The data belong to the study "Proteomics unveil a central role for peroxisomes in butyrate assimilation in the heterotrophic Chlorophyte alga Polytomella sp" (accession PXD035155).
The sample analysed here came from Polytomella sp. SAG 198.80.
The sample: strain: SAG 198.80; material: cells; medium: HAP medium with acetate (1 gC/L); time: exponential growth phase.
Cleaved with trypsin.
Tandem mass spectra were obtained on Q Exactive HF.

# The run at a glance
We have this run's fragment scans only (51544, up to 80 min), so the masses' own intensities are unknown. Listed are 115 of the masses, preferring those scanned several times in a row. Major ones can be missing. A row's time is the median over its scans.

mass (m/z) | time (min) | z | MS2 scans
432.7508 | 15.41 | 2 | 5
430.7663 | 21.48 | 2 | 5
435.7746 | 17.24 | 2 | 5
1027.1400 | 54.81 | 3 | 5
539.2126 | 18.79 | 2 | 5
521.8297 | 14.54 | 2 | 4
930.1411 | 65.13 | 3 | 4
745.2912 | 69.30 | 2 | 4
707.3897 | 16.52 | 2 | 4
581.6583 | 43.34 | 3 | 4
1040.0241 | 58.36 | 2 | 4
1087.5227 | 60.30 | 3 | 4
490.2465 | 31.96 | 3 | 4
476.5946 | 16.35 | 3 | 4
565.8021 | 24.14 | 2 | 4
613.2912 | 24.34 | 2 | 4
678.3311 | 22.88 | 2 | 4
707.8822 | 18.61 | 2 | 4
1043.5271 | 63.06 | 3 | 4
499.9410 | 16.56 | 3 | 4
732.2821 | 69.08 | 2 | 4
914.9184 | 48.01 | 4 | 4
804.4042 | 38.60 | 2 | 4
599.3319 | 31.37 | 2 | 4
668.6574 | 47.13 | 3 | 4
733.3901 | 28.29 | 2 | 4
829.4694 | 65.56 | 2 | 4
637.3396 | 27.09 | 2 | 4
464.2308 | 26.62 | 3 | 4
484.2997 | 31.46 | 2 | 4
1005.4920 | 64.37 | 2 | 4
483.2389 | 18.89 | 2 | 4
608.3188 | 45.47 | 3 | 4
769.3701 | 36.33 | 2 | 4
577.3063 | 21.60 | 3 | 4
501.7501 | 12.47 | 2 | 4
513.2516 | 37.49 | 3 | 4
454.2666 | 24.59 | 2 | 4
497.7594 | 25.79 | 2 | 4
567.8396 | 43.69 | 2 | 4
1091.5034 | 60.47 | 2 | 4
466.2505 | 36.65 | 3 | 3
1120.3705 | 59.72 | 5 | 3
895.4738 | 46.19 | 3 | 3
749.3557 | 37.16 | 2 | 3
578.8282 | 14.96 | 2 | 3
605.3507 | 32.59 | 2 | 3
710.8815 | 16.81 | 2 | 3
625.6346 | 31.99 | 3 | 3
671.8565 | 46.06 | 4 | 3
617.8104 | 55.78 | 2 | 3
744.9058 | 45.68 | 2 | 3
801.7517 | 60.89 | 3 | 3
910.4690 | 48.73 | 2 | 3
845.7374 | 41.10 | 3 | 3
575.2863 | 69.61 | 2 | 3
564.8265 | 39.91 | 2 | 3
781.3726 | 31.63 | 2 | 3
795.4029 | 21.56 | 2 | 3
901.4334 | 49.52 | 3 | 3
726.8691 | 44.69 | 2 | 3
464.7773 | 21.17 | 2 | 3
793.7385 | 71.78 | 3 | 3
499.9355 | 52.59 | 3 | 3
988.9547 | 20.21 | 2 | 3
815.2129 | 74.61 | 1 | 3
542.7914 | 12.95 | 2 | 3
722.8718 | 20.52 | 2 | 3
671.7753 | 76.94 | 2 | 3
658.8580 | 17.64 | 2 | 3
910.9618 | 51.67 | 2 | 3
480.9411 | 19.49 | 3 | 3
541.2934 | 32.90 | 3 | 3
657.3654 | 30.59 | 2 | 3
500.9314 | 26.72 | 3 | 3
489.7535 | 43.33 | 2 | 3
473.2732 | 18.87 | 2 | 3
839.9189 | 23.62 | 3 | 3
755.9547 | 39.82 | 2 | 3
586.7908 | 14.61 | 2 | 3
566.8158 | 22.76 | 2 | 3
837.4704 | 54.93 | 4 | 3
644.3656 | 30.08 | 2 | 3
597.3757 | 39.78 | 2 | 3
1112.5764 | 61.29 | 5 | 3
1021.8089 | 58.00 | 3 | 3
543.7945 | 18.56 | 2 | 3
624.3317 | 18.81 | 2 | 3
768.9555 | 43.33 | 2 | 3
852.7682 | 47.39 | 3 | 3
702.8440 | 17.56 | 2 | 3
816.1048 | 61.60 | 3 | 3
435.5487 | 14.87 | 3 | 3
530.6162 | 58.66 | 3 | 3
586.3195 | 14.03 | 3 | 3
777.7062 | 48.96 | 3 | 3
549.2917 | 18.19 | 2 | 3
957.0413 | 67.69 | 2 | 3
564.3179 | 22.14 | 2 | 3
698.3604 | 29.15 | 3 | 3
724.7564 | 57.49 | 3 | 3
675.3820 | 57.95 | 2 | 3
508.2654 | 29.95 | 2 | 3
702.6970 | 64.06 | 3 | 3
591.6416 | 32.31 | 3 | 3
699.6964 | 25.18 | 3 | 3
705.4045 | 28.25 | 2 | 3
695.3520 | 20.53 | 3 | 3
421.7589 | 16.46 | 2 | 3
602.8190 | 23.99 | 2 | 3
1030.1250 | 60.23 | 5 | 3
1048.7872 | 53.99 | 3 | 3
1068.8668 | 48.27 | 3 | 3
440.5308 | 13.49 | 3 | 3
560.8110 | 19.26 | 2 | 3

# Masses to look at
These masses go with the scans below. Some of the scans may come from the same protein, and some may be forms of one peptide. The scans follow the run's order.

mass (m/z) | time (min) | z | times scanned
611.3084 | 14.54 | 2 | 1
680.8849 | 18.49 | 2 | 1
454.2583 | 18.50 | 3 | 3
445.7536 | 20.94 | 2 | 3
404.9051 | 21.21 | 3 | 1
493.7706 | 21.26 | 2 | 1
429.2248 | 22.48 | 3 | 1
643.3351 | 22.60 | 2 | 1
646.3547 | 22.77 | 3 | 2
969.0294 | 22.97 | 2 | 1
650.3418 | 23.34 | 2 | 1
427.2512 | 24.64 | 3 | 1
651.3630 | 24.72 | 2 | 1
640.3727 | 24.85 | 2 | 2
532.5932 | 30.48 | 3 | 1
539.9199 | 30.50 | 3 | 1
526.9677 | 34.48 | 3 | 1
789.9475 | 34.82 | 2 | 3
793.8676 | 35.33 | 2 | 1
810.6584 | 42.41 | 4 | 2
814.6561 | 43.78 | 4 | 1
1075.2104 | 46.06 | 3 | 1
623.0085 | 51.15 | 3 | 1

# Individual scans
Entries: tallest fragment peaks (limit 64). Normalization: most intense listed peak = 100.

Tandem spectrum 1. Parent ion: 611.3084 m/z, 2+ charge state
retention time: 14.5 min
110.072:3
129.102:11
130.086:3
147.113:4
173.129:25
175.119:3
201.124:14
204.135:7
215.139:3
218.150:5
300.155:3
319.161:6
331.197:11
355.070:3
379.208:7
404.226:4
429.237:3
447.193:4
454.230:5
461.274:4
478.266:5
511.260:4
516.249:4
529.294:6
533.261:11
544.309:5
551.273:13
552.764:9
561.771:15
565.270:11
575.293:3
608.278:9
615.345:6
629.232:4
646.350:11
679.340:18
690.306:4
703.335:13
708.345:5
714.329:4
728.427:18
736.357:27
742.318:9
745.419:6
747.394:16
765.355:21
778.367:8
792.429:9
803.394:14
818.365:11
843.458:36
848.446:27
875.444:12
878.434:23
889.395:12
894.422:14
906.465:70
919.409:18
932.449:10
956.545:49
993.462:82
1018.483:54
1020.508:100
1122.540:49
Interpreted peaks: y1 (147.113) | y2 (204.135) | y4 (454.230) | y5 (551.273) | y6 (679.340) | y7 (736.357) | y9 (906.465) | y11 (1122.540) | y11^2 (561.771) | b2 (201.124) | b10 (1018.483) | y1-18 (129.102) | y1-17 (130.086) | y11-18^2 (552.764) | a2 (173.129)
Likeliest peptide: VTDGLGQPIDGK, carrying a sodium ion in place of a proton (+21.982 Da) at an undetermined site (confidence 0.90)

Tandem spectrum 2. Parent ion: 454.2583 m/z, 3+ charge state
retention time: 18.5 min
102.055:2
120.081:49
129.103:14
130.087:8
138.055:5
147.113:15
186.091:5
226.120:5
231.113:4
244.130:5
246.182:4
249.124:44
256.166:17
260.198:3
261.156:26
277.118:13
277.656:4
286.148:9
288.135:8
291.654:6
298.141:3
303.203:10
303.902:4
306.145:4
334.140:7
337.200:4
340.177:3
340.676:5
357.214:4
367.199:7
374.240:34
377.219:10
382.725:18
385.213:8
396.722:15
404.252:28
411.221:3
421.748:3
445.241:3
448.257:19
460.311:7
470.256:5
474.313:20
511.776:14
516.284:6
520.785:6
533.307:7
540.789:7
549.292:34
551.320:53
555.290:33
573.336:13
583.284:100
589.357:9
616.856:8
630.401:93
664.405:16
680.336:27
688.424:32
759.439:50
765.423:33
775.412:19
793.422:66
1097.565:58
Interpreted peaks: y1 (147.113) | y2 (246.182) | y3 (303.203) | y4 (404.252) | y5 (551.320) | y6 (664.405) | y10^2 (573.336) | y11^2 (616.856) | y1-18 (129.103) | y1-17 (130.087) | y5-18 (533.307) | b3-17 (298.141) | b5-17 (583.284) | b5-18^2 (291.654) | b6-17 (680.336) | b6-18^2 (340.177) | b6-17^2 (340.676) | b7-17 (793.422) | b7-18^2 (396.722) | b8-18^2 (470.256) | b9-18^2 (520.785) | b10-18^2 (549.292) | prec-18^3 (448.257) | FT-18 internal (231.113) | FT internal (249.124) | FTG-18 internal (288.135) | FTG internal (306.145) | PLFTG internal (516.284) | Imm-E (102.055) | Imm-F (120.081)
Likeliest peptide: QSVREPLFTGVK (confidence 0.99)

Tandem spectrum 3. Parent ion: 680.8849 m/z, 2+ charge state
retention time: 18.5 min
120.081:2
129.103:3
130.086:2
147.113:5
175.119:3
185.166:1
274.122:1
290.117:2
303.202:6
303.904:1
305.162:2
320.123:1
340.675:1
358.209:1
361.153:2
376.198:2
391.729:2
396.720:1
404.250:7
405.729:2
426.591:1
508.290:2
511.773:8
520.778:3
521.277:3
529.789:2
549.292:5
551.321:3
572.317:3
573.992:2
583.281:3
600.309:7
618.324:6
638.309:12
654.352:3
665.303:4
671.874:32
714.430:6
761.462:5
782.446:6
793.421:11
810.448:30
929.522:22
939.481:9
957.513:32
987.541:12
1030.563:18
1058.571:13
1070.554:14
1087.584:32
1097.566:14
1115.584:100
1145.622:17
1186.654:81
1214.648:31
The same neutral mass as scan 2, in a different charge state and at about the same time. Shared peaks include scan 2's y1, y3, y4 and y5.
Interpreted peaks: y1 (147.113) | y3 (303.202) | y4 (404.250) | y5 (551.321) | y7 (761.462) | b5 (600.309) | b7 (810.448) | b7^2 (405.729) | b8 (957.513) | b9 (1058.571) | b9^2 (529.789) | b10 (1115.584) | b11 (1214.648) | y1-18 (129.103) | y1-17 (130.086) | b5-17 (583.281) | b6-17^2 (340.675) | b7-17 (793.421) | b7-18^2 (396.720) | b9-18^2 (520.778) | b9-17^2 (521.277) | b10-18 (1097.566) | b10-18^2 (549.292) | a5 (572.317) | a8 (929.522) | a9 (1030.563) | a10 (1087.584) | a11 (1186.654) | prec-18^2 (671.874) | Imm-F (120.081)
Likeliest peptide: QSVREPLFTGVK (confidence 0.99)

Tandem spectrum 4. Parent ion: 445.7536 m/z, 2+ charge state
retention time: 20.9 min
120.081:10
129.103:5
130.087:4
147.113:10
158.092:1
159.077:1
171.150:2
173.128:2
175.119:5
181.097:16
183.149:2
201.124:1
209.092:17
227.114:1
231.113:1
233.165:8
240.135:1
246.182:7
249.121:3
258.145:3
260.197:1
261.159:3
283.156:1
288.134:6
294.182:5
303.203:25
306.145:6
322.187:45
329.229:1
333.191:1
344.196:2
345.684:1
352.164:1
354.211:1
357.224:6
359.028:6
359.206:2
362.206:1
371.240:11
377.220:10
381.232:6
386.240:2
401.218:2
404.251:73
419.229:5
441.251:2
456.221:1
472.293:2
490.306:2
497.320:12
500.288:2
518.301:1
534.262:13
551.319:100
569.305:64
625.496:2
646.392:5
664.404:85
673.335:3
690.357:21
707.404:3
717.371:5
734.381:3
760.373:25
Relative to scan 2, this peptide measures about 470.26 Da lighter. Recurring here: that scan's y1, y2, y3, y4, y5 and y6.
Interpreted peaks: y1 (147.113) | y2 (246.182) | y3 (303.203) | y4 (404.251) | y5 (551.319) | y6 (664.404) | y7^2 (381.232) | y1-18 (129.103) | y1-17 (130.087) | y4-18 (386.240) | y6-18 (646.392) | b2-18 (209.092) | TG internal (159.077) | LF-28 internal (233.165) | TGV-18 internal (240.135) | TGV internal (258.145) | LF internal (261.159) | FTG-18 internal (288.134) | FTG internal (306.145) | LFT-18 internal (344.196) | LFT internal (362.206) | LFTG internal (419.229) | Imm-F (120.081)
Likeliest peptide: EPLFTGVK (confidence 0.99)

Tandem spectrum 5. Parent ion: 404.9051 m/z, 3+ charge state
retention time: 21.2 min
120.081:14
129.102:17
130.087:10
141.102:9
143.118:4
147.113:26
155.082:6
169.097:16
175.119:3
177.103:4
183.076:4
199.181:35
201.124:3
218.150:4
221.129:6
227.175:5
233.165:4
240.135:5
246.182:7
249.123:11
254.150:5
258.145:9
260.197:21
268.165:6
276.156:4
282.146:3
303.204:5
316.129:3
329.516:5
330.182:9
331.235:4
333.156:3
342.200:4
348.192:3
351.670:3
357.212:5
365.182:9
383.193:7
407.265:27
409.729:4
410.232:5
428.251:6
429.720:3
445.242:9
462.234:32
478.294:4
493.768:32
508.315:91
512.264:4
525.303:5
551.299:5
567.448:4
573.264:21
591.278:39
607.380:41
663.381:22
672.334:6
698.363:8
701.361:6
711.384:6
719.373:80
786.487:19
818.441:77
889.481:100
Interpreted peaks: y1 (147.113) | y2 (276.156) | y3 (462.234) | y4 (591.278) | y5 (719.373) | y6 (818.441) | y7 (889.481) | y7^2 (445.242) | y8^2 (493.768) | y8^3 (329.516) | b2 (227.175) | y1-18 (129.102) | y1-17 (130.087) | y2-18 (258.145) | y4-18 (573.264) | y5-18 (701.361) | b6-17^2 (303.204) | a2 (199.181) | PA-28 internal (141.102) | PA internal (169.097) | PAV internal (268.165) | EW internal (316.129) | VKE internal (357.212) | AVKE internal (428.251) | PAVKE internal (525.303) | PAVKEW internal (711.384)
Likeliest peptide: LIPAVKEWEK (confidence 0.99)

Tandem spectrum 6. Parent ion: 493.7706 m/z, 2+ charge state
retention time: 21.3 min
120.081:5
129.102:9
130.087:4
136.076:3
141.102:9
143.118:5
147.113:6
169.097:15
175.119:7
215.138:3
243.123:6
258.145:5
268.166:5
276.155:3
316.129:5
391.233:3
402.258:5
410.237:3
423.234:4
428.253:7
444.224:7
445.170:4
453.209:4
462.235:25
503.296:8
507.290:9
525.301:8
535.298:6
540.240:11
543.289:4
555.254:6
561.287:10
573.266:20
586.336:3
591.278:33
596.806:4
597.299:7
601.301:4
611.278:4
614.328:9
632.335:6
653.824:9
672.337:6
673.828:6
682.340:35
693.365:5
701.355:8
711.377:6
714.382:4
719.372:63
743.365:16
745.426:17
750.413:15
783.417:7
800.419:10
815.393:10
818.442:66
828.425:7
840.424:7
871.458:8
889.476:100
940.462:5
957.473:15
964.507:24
Against scan 5, this peptide measures about 226.17 Da lighter. Recurring here: scan 5's y1, y2, y3, y4, y5, y6 and y7.
Interpreted peaks: y1 (147.113) | y2 (276.155) | y3 (462.235) | y4 (591.278) | y5 (719.372) | y6 (818.442) | y7 (889.476) | b2 (169.097) | b3 (268.166) | b5 (525.301) | b6 (711.377) | b7 (840.424) | y1-18 (129.102) | y1-17 (130.087) | y2-18 (258.145) | y3-18 (444.224) | y4-18 (573.266) | y5-18 (701.355) | b5-18 (507.290) | b6-18 (693.365) | a2 (141.102) | EW internal (316.129) | AVKE internal (428.253) | EWE internal (445.170) | VKEW internal (543.289)
Likeliest peptide: PAVKEWEK (confidence 0.99)

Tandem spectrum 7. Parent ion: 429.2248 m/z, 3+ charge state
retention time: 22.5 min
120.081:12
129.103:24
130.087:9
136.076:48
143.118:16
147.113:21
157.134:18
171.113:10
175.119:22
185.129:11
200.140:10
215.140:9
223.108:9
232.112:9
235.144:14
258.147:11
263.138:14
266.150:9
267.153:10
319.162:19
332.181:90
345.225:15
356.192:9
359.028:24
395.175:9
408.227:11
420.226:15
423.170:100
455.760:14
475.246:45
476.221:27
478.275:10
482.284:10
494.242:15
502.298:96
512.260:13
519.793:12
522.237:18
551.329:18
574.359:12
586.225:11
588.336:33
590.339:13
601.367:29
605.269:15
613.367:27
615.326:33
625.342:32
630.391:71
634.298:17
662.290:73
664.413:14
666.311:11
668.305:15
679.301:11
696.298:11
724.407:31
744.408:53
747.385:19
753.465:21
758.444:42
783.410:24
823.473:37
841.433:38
Interpreted peaks: y1 (147.113) | y5 (502.298) | y6 (601.367) | b2 (263.138) | b3 (423.170) | b4 (522.237) | y1-18 (129.103) | y1-17 (130.087) | y2-17 (258.147) | a2 (235.144) | a3 (395.175) | a4 (494.242) | AVGQ internal (356.192) | Imm-Y (136.076)
Likeliest peptide: VYC(+57.02)VYVAVGQK (confidence 0.99)

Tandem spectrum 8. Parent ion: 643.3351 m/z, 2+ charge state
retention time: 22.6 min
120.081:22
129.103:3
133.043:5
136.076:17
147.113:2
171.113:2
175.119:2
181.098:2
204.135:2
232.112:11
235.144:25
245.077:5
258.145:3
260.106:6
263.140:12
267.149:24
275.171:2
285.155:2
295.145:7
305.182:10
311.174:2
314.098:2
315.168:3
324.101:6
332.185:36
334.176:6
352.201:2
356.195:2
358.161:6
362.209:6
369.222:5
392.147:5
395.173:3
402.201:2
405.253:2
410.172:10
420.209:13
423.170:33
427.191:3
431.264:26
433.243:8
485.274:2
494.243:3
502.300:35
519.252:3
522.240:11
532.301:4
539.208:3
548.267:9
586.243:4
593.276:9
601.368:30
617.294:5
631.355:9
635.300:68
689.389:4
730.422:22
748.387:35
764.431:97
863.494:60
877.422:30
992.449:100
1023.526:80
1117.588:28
Same neutral mass as scan 7, at another charge and at about the same time. Shared peaks include scan 7's b2, b3, b4, y1, y5 and y6.
Interpreted peaks: y1 (147.113) | y2 (275.171) | y4 (431.264) | y5 (502.300) | y6 (601.368) | y7 (764.431) | y8 (863.494) | y9 (1023.526) | b2 (263.140) | b3 (423.170) | b4 (522.240) | y1-18 (129.103) | y2-17 (258.145) | y3-17 (315.168) | y5-17 (485.274) | a2 (235.144) | a3 (395.173) | a4 (494.243) | VA internal (171.113) | C(+57.02)V-28 internal (232.112) | C(+57.02)V internal (260.106) | VGQ internal (285.155) | YC(+57.02) internal (324.101) | YVA internal (334.176) | AVGQ internal (356.195) | VYV internal (362.209) | VYVA internal (433.243) | Imm-C(cam) (133.043) | Imm-Y (136.076)
Likeliest peptide: VYC(+57.02)VYVAVGQK (confidence 0.99)

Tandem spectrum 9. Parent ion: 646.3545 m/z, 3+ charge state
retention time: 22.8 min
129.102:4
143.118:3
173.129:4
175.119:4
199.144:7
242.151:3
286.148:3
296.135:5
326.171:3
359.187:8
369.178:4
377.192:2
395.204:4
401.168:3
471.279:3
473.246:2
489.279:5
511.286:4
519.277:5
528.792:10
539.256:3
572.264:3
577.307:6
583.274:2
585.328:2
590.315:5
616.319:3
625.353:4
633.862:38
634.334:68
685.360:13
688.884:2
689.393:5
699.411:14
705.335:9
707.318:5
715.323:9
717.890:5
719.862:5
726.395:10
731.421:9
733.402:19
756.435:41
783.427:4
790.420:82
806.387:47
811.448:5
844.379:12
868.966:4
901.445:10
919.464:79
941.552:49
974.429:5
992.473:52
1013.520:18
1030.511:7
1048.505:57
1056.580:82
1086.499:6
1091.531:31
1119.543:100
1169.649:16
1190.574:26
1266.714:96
Interpreted peaks: y1 (175.119) | y4 (489.279) | y6 (699.411) | y7 (756.435) | y9 (941.552) | y9^2 (471.279) | y10 (1056.580) | y10^2 (528.792) | y11 (1169.649) | y11^2 (585.328) | y12 (1266.714) | y12^2 (633.862) | y14^2 (726.395) | y16^2 (811.448) | y17^2 (868.966) | y12-17^2 (625.353) | y13-18^2 (688.884) | y14-17^2 (717.890) | a2 (173.129) | PID internal (326.171) | PIDGK internal (511.286)
Likeliest peptide: VTDGLGQPIDGKGPLTNVR (confidence 0.99)

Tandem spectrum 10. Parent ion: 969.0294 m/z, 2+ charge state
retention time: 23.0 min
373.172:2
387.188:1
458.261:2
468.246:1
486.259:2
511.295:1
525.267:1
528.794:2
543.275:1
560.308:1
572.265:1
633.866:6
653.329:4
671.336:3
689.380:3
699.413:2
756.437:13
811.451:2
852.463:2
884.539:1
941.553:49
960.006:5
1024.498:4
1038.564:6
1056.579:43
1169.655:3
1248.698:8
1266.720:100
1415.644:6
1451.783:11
Same neutral mass as scan 9, in a different charge state and at about the same time. The peaks in common include that scan's y7, y9, y10, y10^2, y11, y12, y12^2 and y16^2.
Interpreted peaks: y6 (699.413) | y7 (756.437) | y8 (884.539) | y9 (941.553) | y10 (1056.579) | y10^2 (528.794) | y11 (1169.655) | y12 (1266.720) | y12^2 (633.866) | y14 (1451.783) | y16^2 (811.451) | b4 (373.172) | b5 (486.259) | b6 (543.275) | b7 (671.336) | y10-18 (1038.564) | y12-18 (1248.698) | y13-17^2 (689.380) | b5-18 (468.246) | b6-18 (525.267) | b7-18 (653.329) | a5 (458.261) | prec-18^2 (960.006) | TDGL internal (387.188)
Likeliest peptide: VTDGLGQPIDGKGPLTNVR (confidence 0.99)

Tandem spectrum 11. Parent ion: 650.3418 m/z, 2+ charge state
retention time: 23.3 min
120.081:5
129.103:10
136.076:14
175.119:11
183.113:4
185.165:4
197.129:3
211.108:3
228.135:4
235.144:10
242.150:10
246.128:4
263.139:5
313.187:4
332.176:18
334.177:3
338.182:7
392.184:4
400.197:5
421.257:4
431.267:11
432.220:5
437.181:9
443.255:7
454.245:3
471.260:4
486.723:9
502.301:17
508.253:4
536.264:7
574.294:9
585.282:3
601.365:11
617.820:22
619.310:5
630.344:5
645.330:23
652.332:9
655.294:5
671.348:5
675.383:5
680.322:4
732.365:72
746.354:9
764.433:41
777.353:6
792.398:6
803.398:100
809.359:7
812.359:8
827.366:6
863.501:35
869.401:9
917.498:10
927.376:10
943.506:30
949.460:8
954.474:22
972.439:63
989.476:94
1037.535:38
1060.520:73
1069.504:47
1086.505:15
Compared with scan 8, the neutral mass is about 14.01 Da heavier. Shared peaks include scan 8's b2, y4, y5, y6, y7 and y8. Shifted by that mass: scan 8's b3 to 437.181, b4 to 536.264, y9 to 1037.535.
Interpreted peaks: y4 (431.267) | y5 (502.301) | y6 (601.365) | y7 (764.433) | y8 (863.501) | y9 (1037.535) | b2 (263.139) | b3 (437.181) | b4 (536.264) | y1-18 (129.103) | a2 (235.144) | Imm-Y (136.076)
Likeliest peptide: VYC(+71.04)VYVAVGQK (confidence 0.90)

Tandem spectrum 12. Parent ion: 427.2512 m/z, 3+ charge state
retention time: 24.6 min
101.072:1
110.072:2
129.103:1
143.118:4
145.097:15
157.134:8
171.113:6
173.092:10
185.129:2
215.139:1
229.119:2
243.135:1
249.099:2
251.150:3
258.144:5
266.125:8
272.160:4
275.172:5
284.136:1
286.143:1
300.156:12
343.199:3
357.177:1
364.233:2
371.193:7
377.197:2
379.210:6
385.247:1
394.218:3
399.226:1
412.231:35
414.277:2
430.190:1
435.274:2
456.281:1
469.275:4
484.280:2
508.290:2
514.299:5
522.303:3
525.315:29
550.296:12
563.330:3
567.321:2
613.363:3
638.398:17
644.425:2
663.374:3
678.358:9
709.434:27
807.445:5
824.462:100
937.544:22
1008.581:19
Interpreted peaks: y2 (275.172) | y3 (412.231) | y4 (525.315) | y5 (638.398) | y6 (709.434) | y7 (824.462) | y8 (937.544) | y8^2 (469.275) | y9 (1008.581) | b2 (173.092) | b3 (272.160) | b4 (343.199) | b5 (456.281) | b11^2 (567.321) | y1-18 (129.103) | y2-17 (258.144) | y3-18 (394.218) | y4-17 (508.290) | a2 (145.097) | AV-28 internal (143.118) | AI-28 internal (157.134) | AV internal (171.113) | AI internal (185.129) | ID internal (229.119) | IH internal (251.150) | HQ internal (266.125) | AID internal (300.156) | IIH internal (364.233) | AIDA internal (371.193) | IHQ internal (379.210) | VAID internal (399.226) | AIIH internal (435.274) | Imm-Q (101.072) | Imm-H (110.072)
Likeliest peptide: TAVAIDAIIHQK (confidence 0.99)

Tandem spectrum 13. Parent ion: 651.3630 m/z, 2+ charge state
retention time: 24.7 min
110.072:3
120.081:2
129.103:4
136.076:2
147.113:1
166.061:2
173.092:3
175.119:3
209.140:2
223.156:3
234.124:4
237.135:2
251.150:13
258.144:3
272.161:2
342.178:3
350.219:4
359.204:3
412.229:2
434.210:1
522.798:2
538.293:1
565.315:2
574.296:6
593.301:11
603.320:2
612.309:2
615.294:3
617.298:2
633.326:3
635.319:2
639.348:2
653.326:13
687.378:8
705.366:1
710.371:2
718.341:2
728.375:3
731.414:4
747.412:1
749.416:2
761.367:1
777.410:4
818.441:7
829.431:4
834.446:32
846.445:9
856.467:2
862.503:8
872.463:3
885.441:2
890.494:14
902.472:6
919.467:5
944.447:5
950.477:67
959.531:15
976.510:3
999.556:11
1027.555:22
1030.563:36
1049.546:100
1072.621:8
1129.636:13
Compared with scan 12, the neutral mass is about 21.98 Da heavier. The peaks in common include that scan's b2, b3 and y3. Shifted by that mass: scan 12's y7 to 846.445, y8 to 959.531, y9 to 1030.563.
Interpreted peaks: y1 (147.113) | y3 (412.229) | y7 (846.445) | y8 (959.531) | y9 (1030.563) | y10 (1129.636) | y10^2 (565.315) | b2 (173.092) | b3 (272.161) | b8 (777.410) | b9 (890.494) | b10 (1027.555) | y1-18 (129.103) | y2-17 (258.144) | a8 (749.416) | a9 (862.503) | a10 (999.556) | Imm-H (110.072)
Likeliest peptide: TAVAIDAIIHQK with a sodium ion in place of a proton (+21.982 Da) (unlocalised) (confidence 0.90)

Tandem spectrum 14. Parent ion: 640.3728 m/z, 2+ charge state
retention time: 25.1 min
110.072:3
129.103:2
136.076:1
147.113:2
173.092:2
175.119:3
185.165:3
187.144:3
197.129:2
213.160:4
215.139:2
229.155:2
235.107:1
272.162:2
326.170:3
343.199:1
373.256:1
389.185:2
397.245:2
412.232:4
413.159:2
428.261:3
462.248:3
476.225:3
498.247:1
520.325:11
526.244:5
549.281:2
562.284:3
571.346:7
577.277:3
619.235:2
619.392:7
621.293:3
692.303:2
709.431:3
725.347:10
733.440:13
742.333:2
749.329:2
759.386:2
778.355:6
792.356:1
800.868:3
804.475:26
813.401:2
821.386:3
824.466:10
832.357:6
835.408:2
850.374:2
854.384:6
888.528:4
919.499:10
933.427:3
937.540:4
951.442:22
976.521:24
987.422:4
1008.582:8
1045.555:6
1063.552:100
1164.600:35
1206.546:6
The same neutral mass as scan 12, in a different charge state and at about the same time. Shared peaks include scan 12's b2, b3, b4, y3, y6, y7, y8 and y9.
Interpreted peaks: y1 (147.113) | y3 (412.232) | y6 (709.431) | y7 (824.466) | y8 (937.540) | y9 (1008.582) | b2 (173.092) | b3 (272.162) | b4 (343.199) | y1-18 (129.103) | Imm-H (110.072)
Likeliest peptide: TAVAIDAIIHQK (confidence 0.90)

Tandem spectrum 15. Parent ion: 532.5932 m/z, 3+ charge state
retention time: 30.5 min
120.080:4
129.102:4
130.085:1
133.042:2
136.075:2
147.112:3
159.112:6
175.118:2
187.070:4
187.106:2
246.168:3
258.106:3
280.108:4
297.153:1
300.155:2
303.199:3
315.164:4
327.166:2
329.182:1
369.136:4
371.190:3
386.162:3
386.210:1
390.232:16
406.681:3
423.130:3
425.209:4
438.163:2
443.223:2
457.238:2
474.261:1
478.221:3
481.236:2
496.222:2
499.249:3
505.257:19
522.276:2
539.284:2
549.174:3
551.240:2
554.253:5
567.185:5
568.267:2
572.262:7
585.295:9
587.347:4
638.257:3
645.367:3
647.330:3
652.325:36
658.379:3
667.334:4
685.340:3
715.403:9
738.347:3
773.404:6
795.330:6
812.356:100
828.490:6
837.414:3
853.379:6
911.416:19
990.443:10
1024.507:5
Interpreted peaks: y1 (147.112) | y3 (303.199) | y4 (390.232) | y5 (505.257) | y6 (652.325) | y7 (812.356) | y7^2 (406.681) | y8 (911.416) | y9 (1024.507) | b2 (187.106) | b3 (315.164) | b5 (443.223) | b6 (572.262) | b7 (685.340) | y1-18 (129.102) | y1-17 (130.085) | y7-17 (795.330) | y10-18^2 (568.267) | b3-18 (297.153) | b5-18 (425.209) | b6-18 (554.253) | b7-18 (667.334) | a2 (159.112) | GE internal (187.070) | AGE internal (258.106) | GEL internal (300.155) | AGEL internal (371.190) | QAGE internal (386.162) | C(+57.02)FD internal (423.130) | Imm-F (120.080) | Imm-C(cam) (133.042)
Likeliest peptide: SVQAGELVC(+57.02)FDSGVK (confidence 0.99)

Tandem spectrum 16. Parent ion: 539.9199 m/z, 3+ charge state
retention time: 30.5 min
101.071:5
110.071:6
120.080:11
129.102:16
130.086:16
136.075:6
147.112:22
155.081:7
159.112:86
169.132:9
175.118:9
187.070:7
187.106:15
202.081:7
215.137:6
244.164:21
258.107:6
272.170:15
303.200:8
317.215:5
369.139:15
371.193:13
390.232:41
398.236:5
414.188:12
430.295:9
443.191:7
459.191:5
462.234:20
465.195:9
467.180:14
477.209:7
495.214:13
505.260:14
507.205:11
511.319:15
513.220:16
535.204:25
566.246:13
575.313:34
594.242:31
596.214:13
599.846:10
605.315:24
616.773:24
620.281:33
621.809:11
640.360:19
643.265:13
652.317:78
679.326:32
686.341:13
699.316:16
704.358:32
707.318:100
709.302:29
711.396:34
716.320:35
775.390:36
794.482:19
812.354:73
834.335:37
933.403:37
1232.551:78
Against scan 15, this peptide measures about 21.98 Da heavier. The peaks in common include scan 15's b2, y1, y3, y4, y5, y6 and y7. Moved by the same mass: that scan's b6 to 594.242.
Interpreted peaks: y1 (147.112) | y3 (303.200) | y4 (390.232) | y5 (505.260) | y6 (652.317) | y7 (812.354) | y11 (1232.551) | y11^2 (616.773) | y13^2 (716.320) | b2 (187.106) | b6 (594.242) | y1-18 (129.102) | y1-17 (130.086) | y13-18^2 (707.318) | a2 (159.112) | a6 (566.246) | Imm-Q (101.071) | Imm-F (120.080)
Likeliest peptide: SVQAGELVC(+57.02)FDSGVK + a sodium ion in place of a proton (+21.982 Da) (site open) (confidence 0.90)

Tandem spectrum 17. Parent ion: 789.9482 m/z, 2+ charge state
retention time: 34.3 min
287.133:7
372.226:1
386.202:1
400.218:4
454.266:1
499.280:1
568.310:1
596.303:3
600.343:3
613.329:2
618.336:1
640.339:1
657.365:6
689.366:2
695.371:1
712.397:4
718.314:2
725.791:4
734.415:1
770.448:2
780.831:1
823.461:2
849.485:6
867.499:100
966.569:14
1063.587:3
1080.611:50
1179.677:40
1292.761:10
Interpreted peaks: y6 (600.343) | y7 (657.365) | y8 (770.448) | y9 (867.499) | y10 (966.569) | y11 (1080.611) | y12 (1179.677) | y13 (1292.761) | b3 (287.133) | b4 (400.218) | b5 (499.280) | b6 (613.329) | b7 (712.397) | y7-17 (640.339) | y9-18 (849.485) | y11-17 (1063.587) | b6-17 (596.303) | b7-17 (695.371)
Likeliest peptide: TGQIVNVPIGPGTLGR (confidence 0.99)

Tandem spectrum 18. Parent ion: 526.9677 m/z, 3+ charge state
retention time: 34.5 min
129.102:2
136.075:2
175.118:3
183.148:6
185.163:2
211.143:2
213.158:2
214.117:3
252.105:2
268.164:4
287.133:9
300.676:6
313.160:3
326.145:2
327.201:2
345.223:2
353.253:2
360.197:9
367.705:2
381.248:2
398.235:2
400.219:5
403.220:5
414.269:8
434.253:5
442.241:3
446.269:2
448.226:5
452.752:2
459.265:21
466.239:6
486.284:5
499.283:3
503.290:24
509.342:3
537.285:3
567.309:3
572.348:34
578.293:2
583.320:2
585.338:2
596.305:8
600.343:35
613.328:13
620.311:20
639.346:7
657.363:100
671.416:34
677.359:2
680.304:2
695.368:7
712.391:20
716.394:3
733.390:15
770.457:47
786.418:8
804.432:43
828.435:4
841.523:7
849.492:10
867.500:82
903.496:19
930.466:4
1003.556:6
The same neutral mass as scan 17, at another charge and at about the same time. Shared peaks include that scan's b3, b4, b5, b6, b7, y6, y7 and y9.
Interpreted peaks: y1 (175.118) | y3 (345.223) | y4 (446.269) | y5 (503.290) | y6 (600.343) | y6^2 (300.676) | y7 (657.363) | y9 (867.500) | y9^2 (434.253) | b3 (287.133) | b4 (400.219) | b5 (499.283) | b6 (613.328) | b7 (712.391) | y6-17 (583.320) | y7-18 (639.346) | y9-18 (849.492) | b6-17 (596.305) | b7-17 (695.368) | PI-28 internal (183.148) | IV-28 internal (185.163) | PI internal (211.143) | IV internal (213.158) | VN internal (214.117) | PIG internal (268.164) | IVN internal (327.201) | GQIV internal (398.235)
Likeliest peptide: TGQIVNVPIGPGTLGR (confidence 0.99)

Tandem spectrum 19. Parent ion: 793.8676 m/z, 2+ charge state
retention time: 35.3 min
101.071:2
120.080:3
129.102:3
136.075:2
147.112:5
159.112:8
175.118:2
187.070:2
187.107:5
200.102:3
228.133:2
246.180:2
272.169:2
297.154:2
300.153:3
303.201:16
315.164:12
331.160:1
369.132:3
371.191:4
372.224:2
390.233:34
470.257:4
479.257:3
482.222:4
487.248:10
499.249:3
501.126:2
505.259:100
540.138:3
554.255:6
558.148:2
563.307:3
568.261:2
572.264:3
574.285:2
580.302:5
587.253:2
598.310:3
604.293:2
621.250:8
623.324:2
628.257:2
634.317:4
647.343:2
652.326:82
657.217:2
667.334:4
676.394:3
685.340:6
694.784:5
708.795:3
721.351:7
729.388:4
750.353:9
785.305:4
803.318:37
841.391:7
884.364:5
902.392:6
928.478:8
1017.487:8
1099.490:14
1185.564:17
Relative to scan 15, the neutral mass is about 9.04 Da lighter. The peaks in common include that scan's b2, b3, b6, y1, y3, y4, y5 and y6. Shifted by that mass: that scan's y7 to 803.318, y8 to 902.392.
Interpreted peaks: y1 (147.112) | y2 (246.180) | y3 (303.201) | y4 (390.233) | y5 (505.259) | y6 (652.326) | y7 (803.318) | y8 (902.392) | y14^2 (750.353) | b2 (187.107) | b3 (315.164) | b6 (572.264) | y1-18 (129.102) | y4-18 (372.224) | y5-18 (487.248) | y6-18 (634.317) | y7-18 (785.305) | b3-18 (297.154) | b6-18 (554.255) | b7-18 (667.334) | a2 (159.112) | GE internal (187.070) | QA internal (200.102) | VQ internal (228.133) | GEL internal (300.153) | AGEL internal (371.191) | C(+47.98)FDS internal (501.126) | Imm-Q (101.071) | Imm-F (120.080)
Likeliest peptide: SVQAGELVC(+47.98)FDSGVK (confidence 0.90)

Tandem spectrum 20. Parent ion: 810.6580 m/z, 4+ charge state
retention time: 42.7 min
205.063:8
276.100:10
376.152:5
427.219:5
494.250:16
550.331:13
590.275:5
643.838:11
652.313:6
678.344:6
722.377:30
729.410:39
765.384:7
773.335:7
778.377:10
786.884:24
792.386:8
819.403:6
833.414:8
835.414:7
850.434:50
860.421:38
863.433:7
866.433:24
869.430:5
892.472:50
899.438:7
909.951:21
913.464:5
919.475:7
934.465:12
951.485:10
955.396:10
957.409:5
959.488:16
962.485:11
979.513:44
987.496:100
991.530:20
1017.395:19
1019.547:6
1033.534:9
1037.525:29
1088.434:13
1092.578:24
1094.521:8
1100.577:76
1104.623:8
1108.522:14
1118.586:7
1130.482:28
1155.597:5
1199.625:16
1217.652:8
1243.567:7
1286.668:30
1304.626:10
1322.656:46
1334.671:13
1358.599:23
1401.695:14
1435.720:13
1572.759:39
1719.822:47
Interpreted peaks: y4 (550.331) | y6 (722.377) | y7 (850.434) | y8 (987.496) | y8^2 (494.250) | y9 (1100.577) | y10 (1199.625) | y11 (1286.668) | y11^2 (643.838) | y12 (1401.695) | y14 (1572.759) | y14^2 (786.884) | y15 (1719.822) | y15^2 (860.421) | y16^2 (909.951) | y17^2 (959.488) | y19^2 (1037.525) | y21^2 (1155.597) | b2 (205.063) | b3 (276.100) | b13 (1322.656) | y7-17 (833.414) | y14-17^2 (778.377) | b9-64 (866.433) | b13-18 (1304.626)
Likeliest peptide: GM(+15.99)ALNLQADHVGVVVFGNDSVIHQGDLVYR (confidence 0.99)

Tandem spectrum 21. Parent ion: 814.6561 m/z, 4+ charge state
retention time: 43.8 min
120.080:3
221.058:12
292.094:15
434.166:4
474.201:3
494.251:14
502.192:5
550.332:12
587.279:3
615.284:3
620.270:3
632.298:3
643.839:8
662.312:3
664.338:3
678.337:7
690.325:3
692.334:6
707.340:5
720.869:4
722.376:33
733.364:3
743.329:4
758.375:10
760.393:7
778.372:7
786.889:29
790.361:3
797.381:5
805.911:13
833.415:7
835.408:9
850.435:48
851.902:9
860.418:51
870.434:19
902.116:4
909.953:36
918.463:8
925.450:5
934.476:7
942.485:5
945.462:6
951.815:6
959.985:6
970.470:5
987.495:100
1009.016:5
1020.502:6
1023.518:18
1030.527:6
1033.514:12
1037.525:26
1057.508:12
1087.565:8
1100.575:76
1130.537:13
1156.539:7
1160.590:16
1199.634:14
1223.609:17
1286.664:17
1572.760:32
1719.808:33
Relative to scan 20, the neutral mass is about 15.99 Da heavier. Recurring here: that scan's y11, y11^2, y14, y14^2, y15, y15^2, y16^2 and y19^2. Shifted by that mass: scan 20's b2 to 221.058, b3 to 292.094.
Interpreted peaks: y4 (550.332) | y6 (722.376) | y7 (850.435) | y8 (987.495) | y8^2 (494.251) | y9 (1100.575) | y10 (1199.634) | y11 (1286.664) | y11^2 (643.839) | y13^2 (758.375) | y14 (1572.760) | y14^2 (786.889) | y15 (1719.808) | y15^2 (860.418) | y16^2 (909.953) | y18^2 (1009.016) | y19^2 (1037.525) | b2 (221.058) | b3 (292.094) | b6 (632.298) | y7-17 (833.415) | y8-17 (970.470) | y14-17^2 (778.372) | y15-17^2 (851.902) | b5-17 (502.192) | b6-17 (615.284) | b7-17 (743.329) | FGND internal (434.166) | Imm-F (120.080)
Likeliest peptide: GM(+31.99)ALNLQADHVGVVVFGNDSVIHQGDLVYR (confidence 0.85) or none of these (confidence 0.15)

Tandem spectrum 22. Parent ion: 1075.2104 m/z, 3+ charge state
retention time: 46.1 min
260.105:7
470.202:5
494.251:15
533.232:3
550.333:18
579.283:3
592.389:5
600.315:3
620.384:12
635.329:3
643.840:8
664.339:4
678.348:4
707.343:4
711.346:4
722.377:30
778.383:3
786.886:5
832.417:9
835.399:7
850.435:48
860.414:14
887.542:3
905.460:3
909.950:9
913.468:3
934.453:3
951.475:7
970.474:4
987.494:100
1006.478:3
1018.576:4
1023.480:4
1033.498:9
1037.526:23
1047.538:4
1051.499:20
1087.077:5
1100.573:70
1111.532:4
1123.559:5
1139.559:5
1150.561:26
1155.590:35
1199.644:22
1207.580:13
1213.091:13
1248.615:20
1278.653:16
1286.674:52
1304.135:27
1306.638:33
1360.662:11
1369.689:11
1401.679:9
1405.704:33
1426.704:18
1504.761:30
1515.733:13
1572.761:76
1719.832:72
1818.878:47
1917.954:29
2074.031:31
Relative to scan 20, this peptide measures about 15.99 Da lighter. The peaks in common include scan 20's y12, y14, y14^2, y15, y15^2, y16^2, y19^2 and y21^2. Moved by the same mass: that scan's b3 to 260.105, b13 to 1306.638.
Interpreted peaks: y4 (550.333) | y6 (722.377) | y7 (850.435) | y8 (987.494) | y8^2 (494.251) | y9 (1100.573) | y10 (1199.644) | y11 (1286.674) | y11^2 (643.840) | y12 (1401.679) | y13 (1515.733) | y14 (1572.761) | y14^2 (786.886) | y15 (1719.832) | y15^2 (860.414) | y16 (1818.878) | y16^2 (909.950) | y17 (1917.954) | y19 (2074.031) | y19^2 (1037.526) | y20^2 (1087.077) | y21^2 (1155.590) | y22^2 (1213.091) | y23^2 (1248.615) | b3 (260.105) | b6 (600.315) | b10 (1051.499) | b11 (1150.561) | b12 (1207.580) | b13 (1306.638) | b14 (1405.704) | b15 (1504.761) | y7-18 (832.417) | y8-17 (970.474) | y11-17^2 (635.329) | y14-17^2 (778.383) | y24-17^2 (1304.135) | y25-17^2 (1360.662) | b5-17 (470.202) | b7-17 (711.346) | a13 (1278.653)
Likeliest peptide: GMALNLQADHVGVVVFGNDSVIHQGDLVYR (confidence 0.99)

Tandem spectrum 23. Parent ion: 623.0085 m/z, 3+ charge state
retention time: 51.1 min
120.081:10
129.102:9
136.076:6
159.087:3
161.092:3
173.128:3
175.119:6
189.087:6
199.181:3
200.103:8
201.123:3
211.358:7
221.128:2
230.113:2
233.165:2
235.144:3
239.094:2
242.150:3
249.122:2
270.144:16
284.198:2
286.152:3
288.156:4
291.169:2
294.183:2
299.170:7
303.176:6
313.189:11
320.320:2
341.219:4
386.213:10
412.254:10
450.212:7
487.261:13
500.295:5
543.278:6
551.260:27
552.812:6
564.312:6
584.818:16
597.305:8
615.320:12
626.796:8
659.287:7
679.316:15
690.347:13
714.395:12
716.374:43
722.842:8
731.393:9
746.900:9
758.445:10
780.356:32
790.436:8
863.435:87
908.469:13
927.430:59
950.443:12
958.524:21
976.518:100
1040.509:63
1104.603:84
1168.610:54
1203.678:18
Interpreted peaks: y1 (175.119) | y4 (450.212) | y5 (551.260) | y6 (679.316) | y7 (780.356) | y8 (927.430) | y9 (1040.509) | y10 (1168.610) | y10^2 (584.818) | y14^2 (790.436) | b2 (189.087) | b3 (288.156) | b5 (487.261) | y4-64 (386.213) | y6-64 (615.320) | y8-64 (863.435) | y9-64 (976.518) | y10-64^2 (552.812) | y11-64 (1203.678) | b3-18 (270.144) | a2 (161.092) | TGA internal (230.113) | VAQ internal (299.170) | AQL internal (313.189) | QLV internal (341.219) | VAQL internal (412.254) | Imm-F (120.081)
Likeliest peptide: STVAQLVKLFTQTGAM(+15.99)R (confidence 0.99)

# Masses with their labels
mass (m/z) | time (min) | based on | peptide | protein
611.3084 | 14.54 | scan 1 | VTDGLGQPIDGK with a sodium ion in place of a proton (+21.982 Da) (unlocalised) | ATP synthase subunit alpha (A0A7S0V9Y1)
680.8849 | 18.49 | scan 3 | QSVREPLFTGVK | ATP synthase subunit alpha (A0A7S0V9Y1)
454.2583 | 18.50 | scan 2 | QSVREPLFTGVK | ATP synthase subunit alpha (A0A7S0V9Y1)
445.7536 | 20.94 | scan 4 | EPLFTGVK | ATP synthase subunit alpha (A0A7S0V9Y1)
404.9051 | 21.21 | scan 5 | LIPAVKEWEK | ATP synthase subunit alpha (A0A7S0V9Y1)
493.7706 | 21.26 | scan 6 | PAVKEWEK | ATP synthase subunit alpha (A0A7S0V9Y1)
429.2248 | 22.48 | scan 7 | VYC(+57.02)VYVAVGQK | ATP synthase subunit alpha (A0A7S0V9Y1)
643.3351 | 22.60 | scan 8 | VYC(+57.02)VYVAVGQK | ATP synthase subunit alpha (A0A7S0V9Y1)
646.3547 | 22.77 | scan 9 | VTDGLGQPIDGKGPLTNVR | ATP synthase subunit alpha (A0A7S0V9Y1)
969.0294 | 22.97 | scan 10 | VTDGLGQPIDGKGPLTNVR | ATP synthase subunit alpha (A0A7S0V9Y1)
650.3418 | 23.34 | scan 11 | VYC(+71.04)VYVAVGQK | ATP synthase subunit alpha (A0A7S0V9Y1)
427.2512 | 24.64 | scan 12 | TAVAIDAIIHQK | ATP synthase subunit alpha (A0A7S0V9Y1)
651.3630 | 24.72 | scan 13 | TAVAIDAIIHQK with a sodium ion in place of a proton (+21.982 Da); the site is not settled | ATP synthase subunit alpha (A0A7S0V9Y1)
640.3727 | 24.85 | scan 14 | TAVAIDAIIHQK | ATP synthase subunit alpha (A0A7S0V9Y1)
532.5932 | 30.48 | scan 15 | SVQAGELVC(+57.02)FDSGVK | ATP synthase subunit alpha (A0A7S0V9Y1)
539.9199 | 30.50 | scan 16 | SVQAGELVC(+57.02)FDSGVK, carrying a sodium ion in place of a proton (+21.982 Da) at an undetermined site | ATP synthase subunit alpha (A0A7S0V9Y1)
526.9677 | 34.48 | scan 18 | TGQIVNVPIGPGTLGR | ATP synthase subunit alpha (A0A7S0V9Y1)
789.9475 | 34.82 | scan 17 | TGQIVNVPIGPGTLGR | ATP synthase subunit alpha (A0A7S0V9Y1)
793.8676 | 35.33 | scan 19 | SVQAGELVC(+47.98)FDSGVK | ATP synthase subunit alpha (A0A7S0V9Y1)
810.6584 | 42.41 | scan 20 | GM(+15.99)ALNLQADHVGVVVFGNDSVIHQGDLVYR | ATP synthase subunit alpha (A0A7S0V9Y1)
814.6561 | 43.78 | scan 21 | GM(+31.99)ALNLQADHVGVVVFGNDSVIHQGDLVYR | ATP synthase subunit alpha (A0A7S0V9Y1)
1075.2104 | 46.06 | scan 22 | GMALNLQADHVGVVVFGNDSVIHQGDLVYR | ATP synthase subunit alpha (A0A7S0V9Y1)
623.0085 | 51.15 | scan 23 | STVAQLVKLFTQTGAM(+15.99)R | ATP synthase subunit alpha (A0A7S0V9Y1)

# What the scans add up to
- Scans 1, 2, 3, 4, 5, 6, 7, 8, 9, 10, 11, 12, 13, 14, 15, 16, 17, 18, 19, 20, 21, 22 and 23: 12 peptides of ATP synthase subunit alpha (PPAR00522_LOCUS16928, A0A7S0V9Y1, Polytomella parva). These scans cover residues 66-75, 102-181, 196-207, 232-243, 255-265 and 267-283 of its 562 residues.